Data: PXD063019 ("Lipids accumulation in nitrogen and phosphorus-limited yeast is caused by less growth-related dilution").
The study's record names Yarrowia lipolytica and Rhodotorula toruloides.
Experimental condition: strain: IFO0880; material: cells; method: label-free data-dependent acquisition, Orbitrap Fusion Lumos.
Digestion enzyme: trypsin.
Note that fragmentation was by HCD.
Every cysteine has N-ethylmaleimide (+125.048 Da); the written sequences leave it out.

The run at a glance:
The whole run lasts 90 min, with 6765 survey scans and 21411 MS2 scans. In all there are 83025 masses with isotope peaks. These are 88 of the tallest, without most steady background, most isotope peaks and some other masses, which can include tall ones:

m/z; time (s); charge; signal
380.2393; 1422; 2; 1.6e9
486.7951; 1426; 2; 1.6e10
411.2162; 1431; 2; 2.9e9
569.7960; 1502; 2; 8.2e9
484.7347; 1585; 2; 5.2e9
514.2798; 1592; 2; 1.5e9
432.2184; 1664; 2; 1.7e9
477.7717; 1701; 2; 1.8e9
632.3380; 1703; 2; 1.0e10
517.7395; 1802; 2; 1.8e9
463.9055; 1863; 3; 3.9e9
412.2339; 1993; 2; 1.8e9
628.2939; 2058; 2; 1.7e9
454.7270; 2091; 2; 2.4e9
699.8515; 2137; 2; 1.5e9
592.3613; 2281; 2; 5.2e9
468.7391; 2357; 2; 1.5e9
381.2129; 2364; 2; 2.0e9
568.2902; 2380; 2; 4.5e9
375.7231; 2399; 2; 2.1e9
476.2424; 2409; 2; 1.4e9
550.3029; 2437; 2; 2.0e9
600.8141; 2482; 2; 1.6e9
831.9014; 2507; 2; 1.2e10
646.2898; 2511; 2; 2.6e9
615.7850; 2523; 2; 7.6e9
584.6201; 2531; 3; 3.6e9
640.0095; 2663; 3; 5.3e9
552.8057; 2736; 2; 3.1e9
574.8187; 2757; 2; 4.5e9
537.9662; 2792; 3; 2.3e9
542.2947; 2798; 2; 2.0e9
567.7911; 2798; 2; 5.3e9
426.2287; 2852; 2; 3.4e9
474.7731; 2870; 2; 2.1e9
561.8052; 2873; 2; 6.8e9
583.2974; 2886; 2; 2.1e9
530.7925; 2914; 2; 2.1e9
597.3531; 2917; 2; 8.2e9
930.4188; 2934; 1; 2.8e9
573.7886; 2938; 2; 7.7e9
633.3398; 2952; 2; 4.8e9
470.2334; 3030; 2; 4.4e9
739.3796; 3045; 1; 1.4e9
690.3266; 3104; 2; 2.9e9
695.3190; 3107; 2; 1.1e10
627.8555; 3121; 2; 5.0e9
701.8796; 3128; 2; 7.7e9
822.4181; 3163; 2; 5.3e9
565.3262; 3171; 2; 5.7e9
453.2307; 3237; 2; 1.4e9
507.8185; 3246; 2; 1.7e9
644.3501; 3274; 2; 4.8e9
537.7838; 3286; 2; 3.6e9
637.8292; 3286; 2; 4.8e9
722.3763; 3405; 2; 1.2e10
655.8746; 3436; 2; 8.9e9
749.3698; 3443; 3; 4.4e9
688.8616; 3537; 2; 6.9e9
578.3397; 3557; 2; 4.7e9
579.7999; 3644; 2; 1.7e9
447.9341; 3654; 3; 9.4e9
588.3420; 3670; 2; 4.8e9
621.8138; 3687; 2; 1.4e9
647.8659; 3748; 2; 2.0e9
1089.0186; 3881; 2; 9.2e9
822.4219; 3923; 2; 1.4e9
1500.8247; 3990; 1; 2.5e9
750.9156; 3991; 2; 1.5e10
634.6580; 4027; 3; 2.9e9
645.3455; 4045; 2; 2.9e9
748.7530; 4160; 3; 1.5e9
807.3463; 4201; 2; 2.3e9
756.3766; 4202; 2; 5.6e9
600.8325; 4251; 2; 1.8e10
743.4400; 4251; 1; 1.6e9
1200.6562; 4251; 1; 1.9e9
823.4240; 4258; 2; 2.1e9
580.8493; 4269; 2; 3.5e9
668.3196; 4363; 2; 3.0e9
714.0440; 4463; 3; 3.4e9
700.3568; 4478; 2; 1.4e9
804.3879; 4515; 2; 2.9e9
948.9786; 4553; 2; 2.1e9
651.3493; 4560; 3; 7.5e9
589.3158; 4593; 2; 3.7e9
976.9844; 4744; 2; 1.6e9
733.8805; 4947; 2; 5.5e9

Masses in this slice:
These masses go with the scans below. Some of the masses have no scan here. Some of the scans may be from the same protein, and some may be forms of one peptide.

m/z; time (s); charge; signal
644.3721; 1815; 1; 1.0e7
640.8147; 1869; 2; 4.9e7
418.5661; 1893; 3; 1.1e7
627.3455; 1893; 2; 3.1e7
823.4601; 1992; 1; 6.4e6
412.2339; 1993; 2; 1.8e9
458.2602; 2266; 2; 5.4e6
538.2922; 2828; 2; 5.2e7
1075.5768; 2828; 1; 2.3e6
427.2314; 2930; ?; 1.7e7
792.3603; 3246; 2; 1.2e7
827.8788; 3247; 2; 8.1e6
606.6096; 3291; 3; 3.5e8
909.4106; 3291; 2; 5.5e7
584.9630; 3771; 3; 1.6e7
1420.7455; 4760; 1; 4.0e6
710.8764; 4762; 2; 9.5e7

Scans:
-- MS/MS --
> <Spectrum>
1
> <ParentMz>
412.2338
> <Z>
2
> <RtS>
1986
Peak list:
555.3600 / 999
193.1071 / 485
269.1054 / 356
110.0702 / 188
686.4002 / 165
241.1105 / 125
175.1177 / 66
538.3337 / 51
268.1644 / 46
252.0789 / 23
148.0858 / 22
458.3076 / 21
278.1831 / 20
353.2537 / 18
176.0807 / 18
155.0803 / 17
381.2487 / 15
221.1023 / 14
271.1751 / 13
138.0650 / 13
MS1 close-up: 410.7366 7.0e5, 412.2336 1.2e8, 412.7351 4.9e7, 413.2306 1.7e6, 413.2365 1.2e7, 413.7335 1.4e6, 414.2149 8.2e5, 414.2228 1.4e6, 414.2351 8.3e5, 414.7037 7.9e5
Fragment annotation:
175.1177 → y_1
458.3076 → y_4
555.3600 → y_5
278.1831 → y_5++
686.4002 → y_6
269.1054 → b_2
271.1751 → y_2-NH3
538.3337 → y_5-NH3
241.1105 → a_2
155.0803 → int. PG
268.1644 → int. PGL
381.2487 → int. PGLI
110.0702 → imm. H
Putative peptide: HMPGLIR
Chance of being right: 99%
Other candidates: -

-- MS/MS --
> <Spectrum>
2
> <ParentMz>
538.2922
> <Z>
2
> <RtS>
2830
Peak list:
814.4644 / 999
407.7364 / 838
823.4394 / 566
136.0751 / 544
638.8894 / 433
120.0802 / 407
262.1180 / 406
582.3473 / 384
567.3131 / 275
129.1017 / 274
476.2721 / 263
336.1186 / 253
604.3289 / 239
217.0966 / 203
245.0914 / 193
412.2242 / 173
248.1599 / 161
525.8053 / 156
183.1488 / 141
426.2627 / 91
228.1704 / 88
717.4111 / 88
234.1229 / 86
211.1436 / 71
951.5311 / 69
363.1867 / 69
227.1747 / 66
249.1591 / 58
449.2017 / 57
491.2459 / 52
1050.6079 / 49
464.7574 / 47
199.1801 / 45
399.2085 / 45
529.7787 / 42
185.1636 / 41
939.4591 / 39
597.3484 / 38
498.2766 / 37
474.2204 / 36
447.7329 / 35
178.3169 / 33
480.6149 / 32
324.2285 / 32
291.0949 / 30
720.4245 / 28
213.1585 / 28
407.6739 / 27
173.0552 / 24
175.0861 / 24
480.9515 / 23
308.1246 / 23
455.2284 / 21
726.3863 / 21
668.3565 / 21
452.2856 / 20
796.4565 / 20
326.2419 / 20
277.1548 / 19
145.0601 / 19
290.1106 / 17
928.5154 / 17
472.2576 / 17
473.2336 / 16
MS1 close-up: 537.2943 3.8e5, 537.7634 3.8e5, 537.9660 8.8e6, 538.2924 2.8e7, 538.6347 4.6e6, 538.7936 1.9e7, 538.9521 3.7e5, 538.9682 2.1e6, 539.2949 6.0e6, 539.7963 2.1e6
Fragment annotation:
248.1599 → y_2
363.1867 → y_3
491.2459 → y_4
604.3289 → y_5
717.4111 → y_6
814.4644 → y_7
407.7364 → y_7++
928.5154 → y_8
464.7574 → y_8++
262.1180 → b_2
472.2576 → b_4
129.1017 → y_1-H2O
473.2336 → y_4-H2O
474.2204 → y_4-NH3
796.4565 → y_7-H2O
245.0914 → b_2-NH3
455.2284 → b_4-NH3
234.1229 → a_2
529.7787 → p-NH3++
183.1488 → int. PI-CO
199.1801 → int. IL-CO
211.1436 → int. PI
227.1747 → int. IL
324.2285 → int. PIL
452.2856 → int. PILQ
567.3131 → int. PILQD
668.3565 → int. PILQDT
120.0802 → imm. F
Putative peptide: FNPILQDTK
Chance of being right: 99%
Other candidates: -
Likely also present: DGYIIVKPEVVHSR, 3+, precursor 537.97. Ions: b_2 173.0552, b_3 336.1186, y_3 399.2085, b_4 449.2017, y_4 498.2766, y_5 597.3484, y_6 726.3863, y_7 823.4394, y_8 951.5311, y_9 1050.6079

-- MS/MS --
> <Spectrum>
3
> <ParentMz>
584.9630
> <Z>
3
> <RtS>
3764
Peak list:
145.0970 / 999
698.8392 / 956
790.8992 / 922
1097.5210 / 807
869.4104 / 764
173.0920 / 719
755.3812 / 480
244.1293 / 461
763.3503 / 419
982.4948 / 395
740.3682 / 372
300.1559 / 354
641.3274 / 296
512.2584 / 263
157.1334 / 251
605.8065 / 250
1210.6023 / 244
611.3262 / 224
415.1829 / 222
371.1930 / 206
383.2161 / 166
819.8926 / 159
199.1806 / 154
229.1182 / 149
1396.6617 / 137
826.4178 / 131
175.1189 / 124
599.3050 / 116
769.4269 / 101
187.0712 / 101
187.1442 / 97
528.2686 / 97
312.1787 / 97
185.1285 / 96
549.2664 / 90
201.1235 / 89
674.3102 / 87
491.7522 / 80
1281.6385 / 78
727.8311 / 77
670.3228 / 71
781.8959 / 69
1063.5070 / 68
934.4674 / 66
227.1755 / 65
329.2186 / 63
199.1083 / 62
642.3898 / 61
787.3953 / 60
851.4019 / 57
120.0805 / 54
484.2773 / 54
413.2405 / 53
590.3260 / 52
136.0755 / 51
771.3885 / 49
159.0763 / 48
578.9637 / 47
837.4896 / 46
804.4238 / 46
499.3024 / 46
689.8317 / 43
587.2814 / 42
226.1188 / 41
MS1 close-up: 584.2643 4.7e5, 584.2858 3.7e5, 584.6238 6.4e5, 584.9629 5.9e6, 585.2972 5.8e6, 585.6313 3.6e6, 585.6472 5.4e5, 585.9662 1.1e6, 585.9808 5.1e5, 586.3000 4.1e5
Fragment annotation:
175.1189 → y_1
312.1787 → y_2
383.2161 → y_3
512.2584 → y_4
611.3262 → y_5
740.3682 → y_6
869.4104 → y_7
982.4948 → y_8
491.7522 → y_8++
1097.5210 → y_9
549.2664 → y_9++
1210.6023 → y_10
605.8065 → y_10++
1281.6385 → y_11
641.3274 → y_11++
1396.6617 → y_12
698.8392 → y_12++
755.3812 → y_13++
790.8992 → y_14++
826.4178 → y_15++
173.0920 → b_2
244.1293 → b_3
771.3885 → b_8
851.4019 → y_7-H2O
689.8317 → y_12-H2O++
781.8959 → y_14-H2O++
226.1188 → b_3-H2O
145.0970 → a_2
578.9637 → p-H2O+++
157.1334 → int. AI-CO
159.0763 → int. DA-CO
185.1285 → int. AI
187.0712 → int. DA
201.1235 → int. ID-CO
229.1182 → int. ID
300.1559 → int. AID
371.1930 → int. AAID
413.2405 → int. IDAL
415.1829 → int. DALD
Putative peptide: TAAIDALDIEEVEAHR
Chance of being right: 99%
Other candidates: -

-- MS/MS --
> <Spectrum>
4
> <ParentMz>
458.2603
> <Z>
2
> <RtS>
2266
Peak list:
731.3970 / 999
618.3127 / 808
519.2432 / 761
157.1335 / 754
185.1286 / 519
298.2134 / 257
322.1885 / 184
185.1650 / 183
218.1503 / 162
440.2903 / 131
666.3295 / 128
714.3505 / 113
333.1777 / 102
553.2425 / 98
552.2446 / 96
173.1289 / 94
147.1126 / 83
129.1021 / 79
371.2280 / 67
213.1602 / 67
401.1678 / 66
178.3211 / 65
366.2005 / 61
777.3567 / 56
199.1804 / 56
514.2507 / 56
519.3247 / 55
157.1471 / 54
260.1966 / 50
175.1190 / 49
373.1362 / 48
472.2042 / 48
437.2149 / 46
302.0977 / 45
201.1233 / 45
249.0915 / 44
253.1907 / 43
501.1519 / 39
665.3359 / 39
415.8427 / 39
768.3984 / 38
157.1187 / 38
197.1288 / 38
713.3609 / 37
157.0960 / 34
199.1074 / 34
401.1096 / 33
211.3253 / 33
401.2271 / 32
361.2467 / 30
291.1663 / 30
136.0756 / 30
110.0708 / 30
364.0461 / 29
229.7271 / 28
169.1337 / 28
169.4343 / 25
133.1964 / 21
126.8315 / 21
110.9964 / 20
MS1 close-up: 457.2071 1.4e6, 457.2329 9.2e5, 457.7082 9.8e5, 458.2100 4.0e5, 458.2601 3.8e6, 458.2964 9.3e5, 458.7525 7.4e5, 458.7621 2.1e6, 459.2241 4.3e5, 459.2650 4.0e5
Fragment annotation:
147.1126 → y_1
218.1503 → y_2
333.1777 → y_3
519.2432 → y_5
618.3127 → y_6
731.3970 → y_7
366.2005 → y_7++
185.1286 → b_2
298.2134 → b_3
129.1021 → y_1-H2O
201.1233 → y_2-NH3
157.1335 → a_2
157.0960 → int. VG
185.1650 → int. LV-CO
213.1602 → int. LV
302.0977 → int. GED
373.1362 → int. GEDA
401.1678 → int. VGED
Putative peptide: ALLVGEDAK
Chance of being right: 85%
Other candidates: -

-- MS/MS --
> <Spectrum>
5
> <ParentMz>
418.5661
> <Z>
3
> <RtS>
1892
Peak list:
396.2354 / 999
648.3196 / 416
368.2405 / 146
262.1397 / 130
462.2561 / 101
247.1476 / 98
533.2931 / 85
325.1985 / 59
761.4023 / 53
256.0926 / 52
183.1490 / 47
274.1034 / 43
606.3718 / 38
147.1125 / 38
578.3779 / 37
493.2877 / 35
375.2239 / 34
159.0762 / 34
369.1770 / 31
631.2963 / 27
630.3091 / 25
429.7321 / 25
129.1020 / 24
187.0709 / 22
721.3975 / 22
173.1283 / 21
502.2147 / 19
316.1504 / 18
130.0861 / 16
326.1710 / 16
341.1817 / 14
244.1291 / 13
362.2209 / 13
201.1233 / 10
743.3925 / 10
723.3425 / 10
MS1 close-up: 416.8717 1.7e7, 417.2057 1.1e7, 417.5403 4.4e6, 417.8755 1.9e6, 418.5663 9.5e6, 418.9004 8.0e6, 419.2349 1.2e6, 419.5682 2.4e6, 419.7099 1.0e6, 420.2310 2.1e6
Fragment annotation:
147.1125 → y_1
262.1397 → y_2
375.2239 → y_3
462.2561 → y_4
533.2931 → y_5
648.3196 → y_6
761.4023 → y_7
429.7321 → y_8++
325.1985 → b_3
396.2354 → b_4
493.2877 → b_5
247.1476 → b_5++
606.3718 → b_6
721.3975 → b_7
129.1020 → y_1-H2O
130.0861 → y_1-NH3
244.1291 → y_2-H2O
630.3091 → y_6-H2O
631.2963 → y_6-NH3
316.1504 → y_6-NH3++
743.3925 → y_7-H2O
368.2405 → a_4
578.3779 → a_6
159.0762 → int. AS
173.1283 → int. SI-CO
187.0709 → int. DA
201.1233 → int. SI
256.0926 → int. DAS-H2O
274.1034 → int. DAS
326.1710 → int. PID
Putative peptide: RPAAPIDASIDK
Chance of being right: 99%
Other candidates: -

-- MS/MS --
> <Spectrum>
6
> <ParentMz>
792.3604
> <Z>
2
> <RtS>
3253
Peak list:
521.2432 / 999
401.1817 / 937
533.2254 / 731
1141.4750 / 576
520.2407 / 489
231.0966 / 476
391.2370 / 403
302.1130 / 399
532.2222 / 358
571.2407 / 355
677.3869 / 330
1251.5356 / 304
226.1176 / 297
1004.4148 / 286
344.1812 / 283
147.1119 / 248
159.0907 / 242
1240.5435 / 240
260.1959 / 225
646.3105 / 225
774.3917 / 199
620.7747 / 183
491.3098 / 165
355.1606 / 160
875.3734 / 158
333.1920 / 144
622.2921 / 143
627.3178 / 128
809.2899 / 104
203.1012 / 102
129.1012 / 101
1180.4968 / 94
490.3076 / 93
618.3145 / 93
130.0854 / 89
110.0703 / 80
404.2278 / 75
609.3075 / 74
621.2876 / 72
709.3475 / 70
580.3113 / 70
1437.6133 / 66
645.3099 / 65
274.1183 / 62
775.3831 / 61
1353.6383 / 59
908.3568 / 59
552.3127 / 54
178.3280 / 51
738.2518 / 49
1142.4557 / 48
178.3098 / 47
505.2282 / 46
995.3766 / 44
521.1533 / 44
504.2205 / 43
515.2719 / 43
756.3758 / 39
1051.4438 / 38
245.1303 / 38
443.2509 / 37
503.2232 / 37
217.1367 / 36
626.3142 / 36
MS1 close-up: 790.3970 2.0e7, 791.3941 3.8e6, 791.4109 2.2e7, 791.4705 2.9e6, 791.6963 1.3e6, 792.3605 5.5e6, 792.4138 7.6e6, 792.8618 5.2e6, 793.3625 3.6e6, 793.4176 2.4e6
Fragment annotation:
147.1119 → y_1
333.1920 → y_2
404.2278 → y_3
875.3734 → y_6
1004.4148 → y_7
1141.4750 → y_8
571.2407 → y_8++
1240.5435 → y_9
620.7747 → y_9++
1353.6383 → y_10
231.0966 → b_2
344.1812 → b_3
443.2509 → b_4
580.3113 → b_5
709.3475 → b_6
1051.4438 → b_8
1180.4968 → b_9
1251.5356 → b_10
1437.6133 → b_11
129.1012 → y_1-H2O
130.0854 → y_1-NH3
203.1012 → a_2
552.3127 → a_5
110.0703 → imm. H
159.0907 → imm. W
Putative peptide: TEIVHECNEAWK
Chance of being right: 99%
Other candidates: -

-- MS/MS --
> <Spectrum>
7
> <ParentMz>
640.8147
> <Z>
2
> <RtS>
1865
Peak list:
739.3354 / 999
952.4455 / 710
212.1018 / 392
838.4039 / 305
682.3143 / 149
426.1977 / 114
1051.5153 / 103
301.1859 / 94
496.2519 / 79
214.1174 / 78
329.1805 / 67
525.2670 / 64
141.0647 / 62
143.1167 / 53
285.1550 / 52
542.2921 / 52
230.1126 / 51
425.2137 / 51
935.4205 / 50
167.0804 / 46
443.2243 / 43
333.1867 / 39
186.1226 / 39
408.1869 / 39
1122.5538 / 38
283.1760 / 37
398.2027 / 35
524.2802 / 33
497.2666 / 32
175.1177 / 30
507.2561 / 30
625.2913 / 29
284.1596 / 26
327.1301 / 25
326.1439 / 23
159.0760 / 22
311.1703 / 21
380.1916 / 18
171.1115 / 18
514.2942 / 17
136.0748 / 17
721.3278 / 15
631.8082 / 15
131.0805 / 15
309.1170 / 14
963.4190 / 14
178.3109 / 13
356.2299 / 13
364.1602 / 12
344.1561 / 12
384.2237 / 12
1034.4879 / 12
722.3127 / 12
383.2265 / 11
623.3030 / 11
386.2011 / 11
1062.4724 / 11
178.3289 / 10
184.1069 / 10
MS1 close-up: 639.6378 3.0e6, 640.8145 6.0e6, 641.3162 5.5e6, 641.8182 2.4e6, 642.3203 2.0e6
Fragment annotation:
175.1177 → y_1
333.1867 → y_3
496.2519 → y_4
625.2913 → y_5
682.3143 → y_6
739.3354 → y_7
838.4039 → y_8
952.4455 → y_9
1051.5153 → y_10
1122.5538 → y_11
159.0760 → b_2
230.1126 → b_3
329.1805 → b_4
443.2243 → b_5
542.2921 → b_6
721.3278 → y_7-H2O
722.3127 → y_7-NH3
935.4205 → y_9-NH3
1034.4879 → y_10-NH3
141.0647 → b_2-H2O
212.1018 → b_3-H2O
311.1703 → b_4-H2O
425.2137 → b_5-H2O
426.1977 → b_5-NH3
524.2802 → b_6-H2O
525.2670 → b_6-NH3
131.0805 → a_2
301.1859 → a_4
514.2942 → a_6
631.8082 → p-H2O++
143.1167 → int. AV-CO
171.1115 → int. AV
186.1226 → int. VN-CO
214.1174 → int. VN
285.1550 → int. AVN
384.2237 → int. AVNV
386.2011 → int. TAVN
136.0748 → imm. Y
Putative peptide: GTAVNVGGEYGTR
Chance of being right: 99%
Other candidates: -

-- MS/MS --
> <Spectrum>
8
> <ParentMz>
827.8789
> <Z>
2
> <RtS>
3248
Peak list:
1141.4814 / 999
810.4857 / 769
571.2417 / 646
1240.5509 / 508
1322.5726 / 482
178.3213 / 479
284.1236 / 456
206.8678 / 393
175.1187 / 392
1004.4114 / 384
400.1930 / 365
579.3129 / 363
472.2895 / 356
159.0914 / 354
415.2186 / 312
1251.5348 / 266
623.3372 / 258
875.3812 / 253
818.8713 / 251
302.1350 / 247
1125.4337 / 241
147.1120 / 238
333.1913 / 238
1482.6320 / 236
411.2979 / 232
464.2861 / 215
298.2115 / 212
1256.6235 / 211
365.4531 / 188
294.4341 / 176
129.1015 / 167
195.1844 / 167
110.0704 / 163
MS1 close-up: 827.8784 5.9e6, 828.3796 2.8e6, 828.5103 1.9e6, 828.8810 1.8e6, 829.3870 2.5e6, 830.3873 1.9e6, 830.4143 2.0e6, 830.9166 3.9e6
Against scan 6, this peptide measures about 71.04 Da heavier. The two peak together, so the shorter may have broken off the longer in the ion source. The peaks in common include scan 6's y_1, y_2, y_6, y_7, y_8, y_8++ and y_9. Moved by the same mass: that scan's b_2 to 302.1350 (b_3 here), b_3 to 415.2186 (b_4 here), b_9 to 1251.5348 (b_10 here), b_10 to 1322.5726 (b_11 here).
Fragment annotation:
147.1120 → y_1
333.1913 → y_2
875.3812 → y_6
1004.4114 → y_7
1141.4814 → y_8
571.2417 → y_8++
1240.5509 → y_9
302.1350 → b_3
415.2186 → b_4
1251.5348 → b_10
1322.5726 → b_11
129.1015 → y_1-H2O
284.1236 → b_3-H2O
818.8713 → p-H2O++
110.0704 → imm. H
159.0914 → imm. W
Putative peptide: ATEIVHECNEAWK
Chance of being right: 99%
Other candidates: -

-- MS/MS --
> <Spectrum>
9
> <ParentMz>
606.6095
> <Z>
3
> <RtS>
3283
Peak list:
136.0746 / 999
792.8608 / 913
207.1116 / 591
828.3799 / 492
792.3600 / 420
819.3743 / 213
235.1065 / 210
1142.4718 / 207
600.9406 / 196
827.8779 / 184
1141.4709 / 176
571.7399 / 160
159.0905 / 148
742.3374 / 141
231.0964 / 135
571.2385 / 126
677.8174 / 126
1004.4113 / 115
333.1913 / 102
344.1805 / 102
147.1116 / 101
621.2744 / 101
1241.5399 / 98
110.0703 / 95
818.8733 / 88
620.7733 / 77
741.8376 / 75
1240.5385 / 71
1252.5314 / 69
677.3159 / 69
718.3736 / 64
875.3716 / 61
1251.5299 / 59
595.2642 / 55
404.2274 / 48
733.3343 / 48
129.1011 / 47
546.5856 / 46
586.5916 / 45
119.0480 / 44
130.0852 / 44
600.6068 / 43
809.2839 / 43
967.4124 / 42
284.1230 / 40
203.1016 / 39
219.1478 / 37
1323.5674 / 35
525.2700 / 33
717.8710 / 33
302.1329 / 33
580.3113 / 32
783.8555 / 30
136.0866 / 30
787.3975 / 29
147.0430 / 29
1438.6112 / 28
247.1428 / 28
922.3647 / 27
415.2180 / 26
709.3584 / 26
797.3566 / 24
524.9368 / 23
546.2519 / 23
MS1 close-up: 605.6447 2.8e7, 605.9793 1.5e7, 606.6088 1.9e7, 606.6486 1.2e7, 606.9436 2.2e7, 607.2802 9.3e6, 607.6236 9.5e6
Compared with scan 8, the neutral mass is about 163.06 Da heavier. Shared peaks include that scan's y_1, y_2, y_6, y_7, y_8, y_8++ and y_9.
Fragment annotation:
147.1116 → y_1
333.1913 → y_2
404.2274 → y_3
875.3716 → y_6
1004.4113 → y_7
1141.4709 → y_8
571.2385 → y_8++
1240.5385 → y_9
620.7733 → y_9++
677.3159 → y_10++
741.8376 → y_11++
792.3600 → y_12++
827.8779 → y_13++
235.1065 → b_2
129.1011 → y_1-H2O
130.0852 → y_1-NH3
818.8733 → y_13-H2O++
207.1116 → a_2
600.6068 → p-H2O+++
203.1016 → int. TE-CO
231.0964 → int. TE
284.1230 → int. ATE-H2O
302.1329 → int. ATE
344.1805 → int. TEI
415.2180 → int. ATEI
110.0703 → imm. H
136.0746 → imm. Y
159.0905 → imm. W
571.7399 → y_8++ isotope
621.2744 → y_9++ isotope
1142.4718 → y_8 isotope
1241.5399 → y_9 isotope
Putative peptide: YATEIVHECNEAWK
Chance of being right: 99%
Other candidates: -

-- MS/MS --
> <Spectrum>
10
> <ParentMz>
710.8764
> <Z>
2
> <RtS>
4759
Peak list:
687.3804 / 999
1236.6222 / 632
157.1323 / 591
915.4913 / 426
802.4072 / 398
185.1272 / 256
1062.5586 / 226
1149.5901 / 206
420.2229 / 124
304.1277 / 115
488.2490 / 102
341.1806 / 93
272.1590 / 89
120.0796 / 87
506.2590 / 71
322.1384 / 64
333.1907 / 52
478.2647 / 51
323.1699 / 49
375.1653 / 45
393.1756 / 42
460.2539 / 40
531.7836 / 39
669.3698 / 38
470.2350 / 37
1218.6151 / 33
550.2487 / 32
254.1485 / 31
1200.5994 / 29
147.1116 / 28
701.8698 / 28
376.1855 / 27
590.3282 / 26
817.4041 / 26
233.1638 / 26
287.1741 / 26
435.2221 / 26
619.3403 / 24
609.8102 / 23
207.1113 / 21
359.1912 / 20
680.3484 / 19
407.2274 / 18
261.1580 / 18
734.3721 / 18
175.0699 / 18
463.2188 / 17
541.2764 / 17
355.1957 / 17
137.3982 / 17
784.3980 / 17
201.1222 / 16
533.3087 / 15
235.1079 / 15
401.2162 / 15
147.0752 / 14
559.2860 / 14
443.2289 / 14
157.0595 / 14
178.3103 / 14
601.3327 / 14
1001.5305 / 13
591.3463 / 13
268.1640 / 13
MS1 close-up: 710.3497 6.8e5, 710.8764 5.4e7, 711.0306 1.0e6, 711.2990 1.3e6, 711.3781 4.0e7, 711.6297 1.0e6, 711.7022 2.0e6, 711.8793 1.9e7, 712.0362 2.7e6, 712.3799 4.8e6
Fragment annotation:
147.1116 → y_1
333.1907 → y_2
420.2229 → y_3
533.3087 → y_4
590.3282 → y_5
687.3804 → y_6
802.4072 → y_7
915.4913 → y_8
1062.5586 → y_9
531.7836 → y_9++
1149.5901 → y_10
1236.6222 → y_11
185.1272 → b_2
272.1590 → b_3
359.1912 → b_4
506.2590 → b_5
619.3403 → b_6
734.3721 → b_7
1001.5305 → b_10
669.3698 → y_6-H2O
784.3980 → y_7-H2O
1218.6151 → y_11-H2O
609.8102 → y_11-H2O++
254.1485 → b_3-H2O
341.1806 → b_4-H2O
488.2490 → b_5-H2O
601.3327 → b_6-H2O
157.1323 → a_2
478.2647 → a_5
591.3463 → a_6
701.8698 → p-H2O++
147.0752 → int. SS-CO
157.0595 → int. SS-H2O
175.0699 → int. SS
201.1222 → int. IS
207.1113 → int. SF-CO
233.1638 → int. FI-CO
235.1079 → int. SF
261.1580 → int. FI
268.1640 → int. PGL
304.1277 → int. SSF-H2O
322.1384 → int. SSF
355.1957 → int. PGLS
376.1855 → int. FID
435.2221 → int. ISSF
463.2188 → int. SFID
541.2764 → int. PGLSW
120.0796 → imm. F
Putative peptide: AISSFIDPGLSWK
Chance of being right: 99%
Other candidates: -

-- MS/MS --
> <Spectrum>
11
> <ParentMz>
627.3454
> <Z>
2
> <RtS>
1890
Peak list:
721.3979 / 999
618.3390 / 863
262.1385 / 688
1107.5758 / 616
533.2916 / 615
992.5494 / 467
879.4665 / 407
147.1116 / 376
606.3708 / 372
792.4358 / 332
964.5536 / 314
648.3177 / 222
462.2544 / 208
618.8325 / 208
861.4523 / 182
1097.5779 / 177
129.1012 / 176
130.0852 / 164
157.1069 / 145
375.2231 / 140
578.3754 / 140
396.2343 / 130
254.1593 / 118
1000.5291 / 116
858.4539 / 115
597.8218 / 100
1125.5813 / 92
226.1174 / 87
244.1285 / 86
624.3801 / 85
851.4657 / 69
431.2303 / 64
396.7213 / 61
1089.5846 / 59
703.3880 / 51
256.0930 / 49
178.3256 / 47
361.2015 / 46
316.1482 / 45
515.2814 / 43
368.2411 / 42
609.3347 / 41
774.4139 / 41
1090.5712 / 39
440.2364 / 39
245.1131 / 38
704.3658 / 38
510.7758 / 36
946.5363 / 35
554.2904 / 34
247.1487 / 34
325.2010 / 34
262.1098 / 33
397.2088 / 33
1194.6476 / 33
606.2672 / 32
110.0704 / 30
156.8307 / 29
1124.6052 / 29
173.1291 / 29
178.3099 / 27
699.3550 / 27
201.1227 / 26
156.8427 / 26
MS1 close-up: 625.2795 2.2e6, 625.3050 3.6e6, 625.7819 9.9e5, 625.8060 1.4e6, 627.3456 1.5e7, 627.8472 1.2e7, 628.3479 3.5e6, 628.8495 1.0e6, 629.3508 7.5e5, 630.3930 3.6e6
Same neutral mass as scan 5, at another charge and at about the same time. The peaks in common include that scan's b_6, b_7, y_1, y_2, y_3, y_4, y_5 and y_6.
Fragment annotation:
147.1116 → y_1
262.1385 → y_2
375.2231 → y_3
462.2544 → y_4
533.2916 → y_5
648.3177 → y_6
858.4539 → y_8
1000.5291 → y_10
1097.5779 → y_11
254.1593 → b_2
325.2010 → b_3
396.2343 → b_4
606.3708 → b_6
721.3979 → b_7
361.2015 → b_7++
792.4358 → b_8
396.7213 → b_8++
879.4665 → b_9
440.2364 → b_9++
992.5494 → b_10
1107.5758 → b_11
554.2904 → b_11++
129.1012 → y_1-H2O
130.0852 → y_1-NH3
244.1285 → y_2-H2O
245.1131 → y_2-NH3
515.2814 → y_5-H2O
316.1482 → y_6-NH3++
703.3880 → b_7-H2O
704.3658 → b_7-NH3
861.4523 → b_9-H2O
431.2303 → b_9-H2O++
368.2411 → a_4
578.3754 → a_6
851.4657 → a_9
964.5536 → a_10
618.3390 → p-H2O++
618.8325 → p-NH3++
173.1291 → int. SI-CO
201.1227 → int. SI
397.2088 → int. APID
Putative peptide: RPAAPIDASIDK
Chance of being right: 99%
Other candidates: -

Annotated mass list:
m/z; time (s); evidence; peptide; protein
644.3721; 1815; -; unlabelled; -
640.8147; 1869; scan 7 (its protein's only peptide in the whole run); GTAVNVGGEYGTR; Diphthine--ammonia ligase (A0A0K3CPB8) (rests on one peptide)
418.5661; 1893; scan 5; RPAAPIDASIDK; Inorganic pyrophosphatase (A0A2T0A5B7)
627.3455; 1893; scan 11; RPAAPIDASIDK; Inorganic pyrophosphatase (A0A2T0A5B7)
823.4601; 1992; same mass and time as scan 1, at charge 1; HMPGLIR; Inorganic pyrophosphatase (A0A2T0A5B7)
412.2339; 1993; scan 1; HMPGLIR; Inorganic pyrophosphatase (A0A2T0A5B7)
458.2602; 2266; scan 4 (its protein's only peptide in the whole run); ALLVGEDAK; ATP-dependent RNA helicase (A0A0K3CH85) (rests on one peptide)
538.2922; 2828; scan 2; FNPILQDTK; Inorganic pyrophosphatase (A0A2T0A5B7)
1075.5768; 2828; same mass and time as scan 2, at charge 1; FNPILQDTK; Inorganic pyrophosphatase (A0A2T0A5B7)
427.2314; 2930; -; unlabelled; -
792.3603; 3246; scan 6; TEIVHECNEAWK; Inorganic pyrophosphatase (A0A2T0A5B7)
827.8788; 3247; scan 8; ATEIVHECNEAWK; Inorganic pyrophosphatase (A0A2T0A5B7)
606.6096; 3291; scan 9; YATEIVHECNEAWK; Inorganic pyrophosphatase (A0A2T0A5B7)
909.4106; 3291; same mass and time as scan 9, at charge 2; YATEIVHECNEAWK; Inorganic pyrophosphatase (A0A2T0A5B7)
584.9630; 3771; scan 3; TAAIDALDIEEVEAHR; BY PROTMAP: gi|472585803|gb|EMS23345.1| inosine/uridine-preferring nucleoside hydrolase [Rhodosporidium toruloides NP11] gi|647395803|emb|CDR37513.1| RHTO0S02e15830g1_1 [Rhodosporidium toruloides] (A0A0K3CDE1)
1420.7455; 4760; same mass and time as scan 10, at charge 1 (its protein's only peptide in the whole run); AISSFIDPGLSWK; L-lactate dehydrogenase (cytochrome) (A0A511K7S7) (rests on one peptide)
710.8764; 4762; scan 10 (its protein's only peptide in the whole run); AISSFIDPGLSWK; L-lactate dehydrogenase (cytochrome) (A0A511K7S7) (rests on one peptide)

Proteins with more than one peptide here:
- Scans 1, 2, 5, 6, 8, 9 and 11: 6 peptides of Inorganic pyrophosphatase (AAT19DRAFT_15879, A0A2T0A5B7). These scans cover residues 66-74, 178-184, 215-228 and 266-277 of its 286 residues.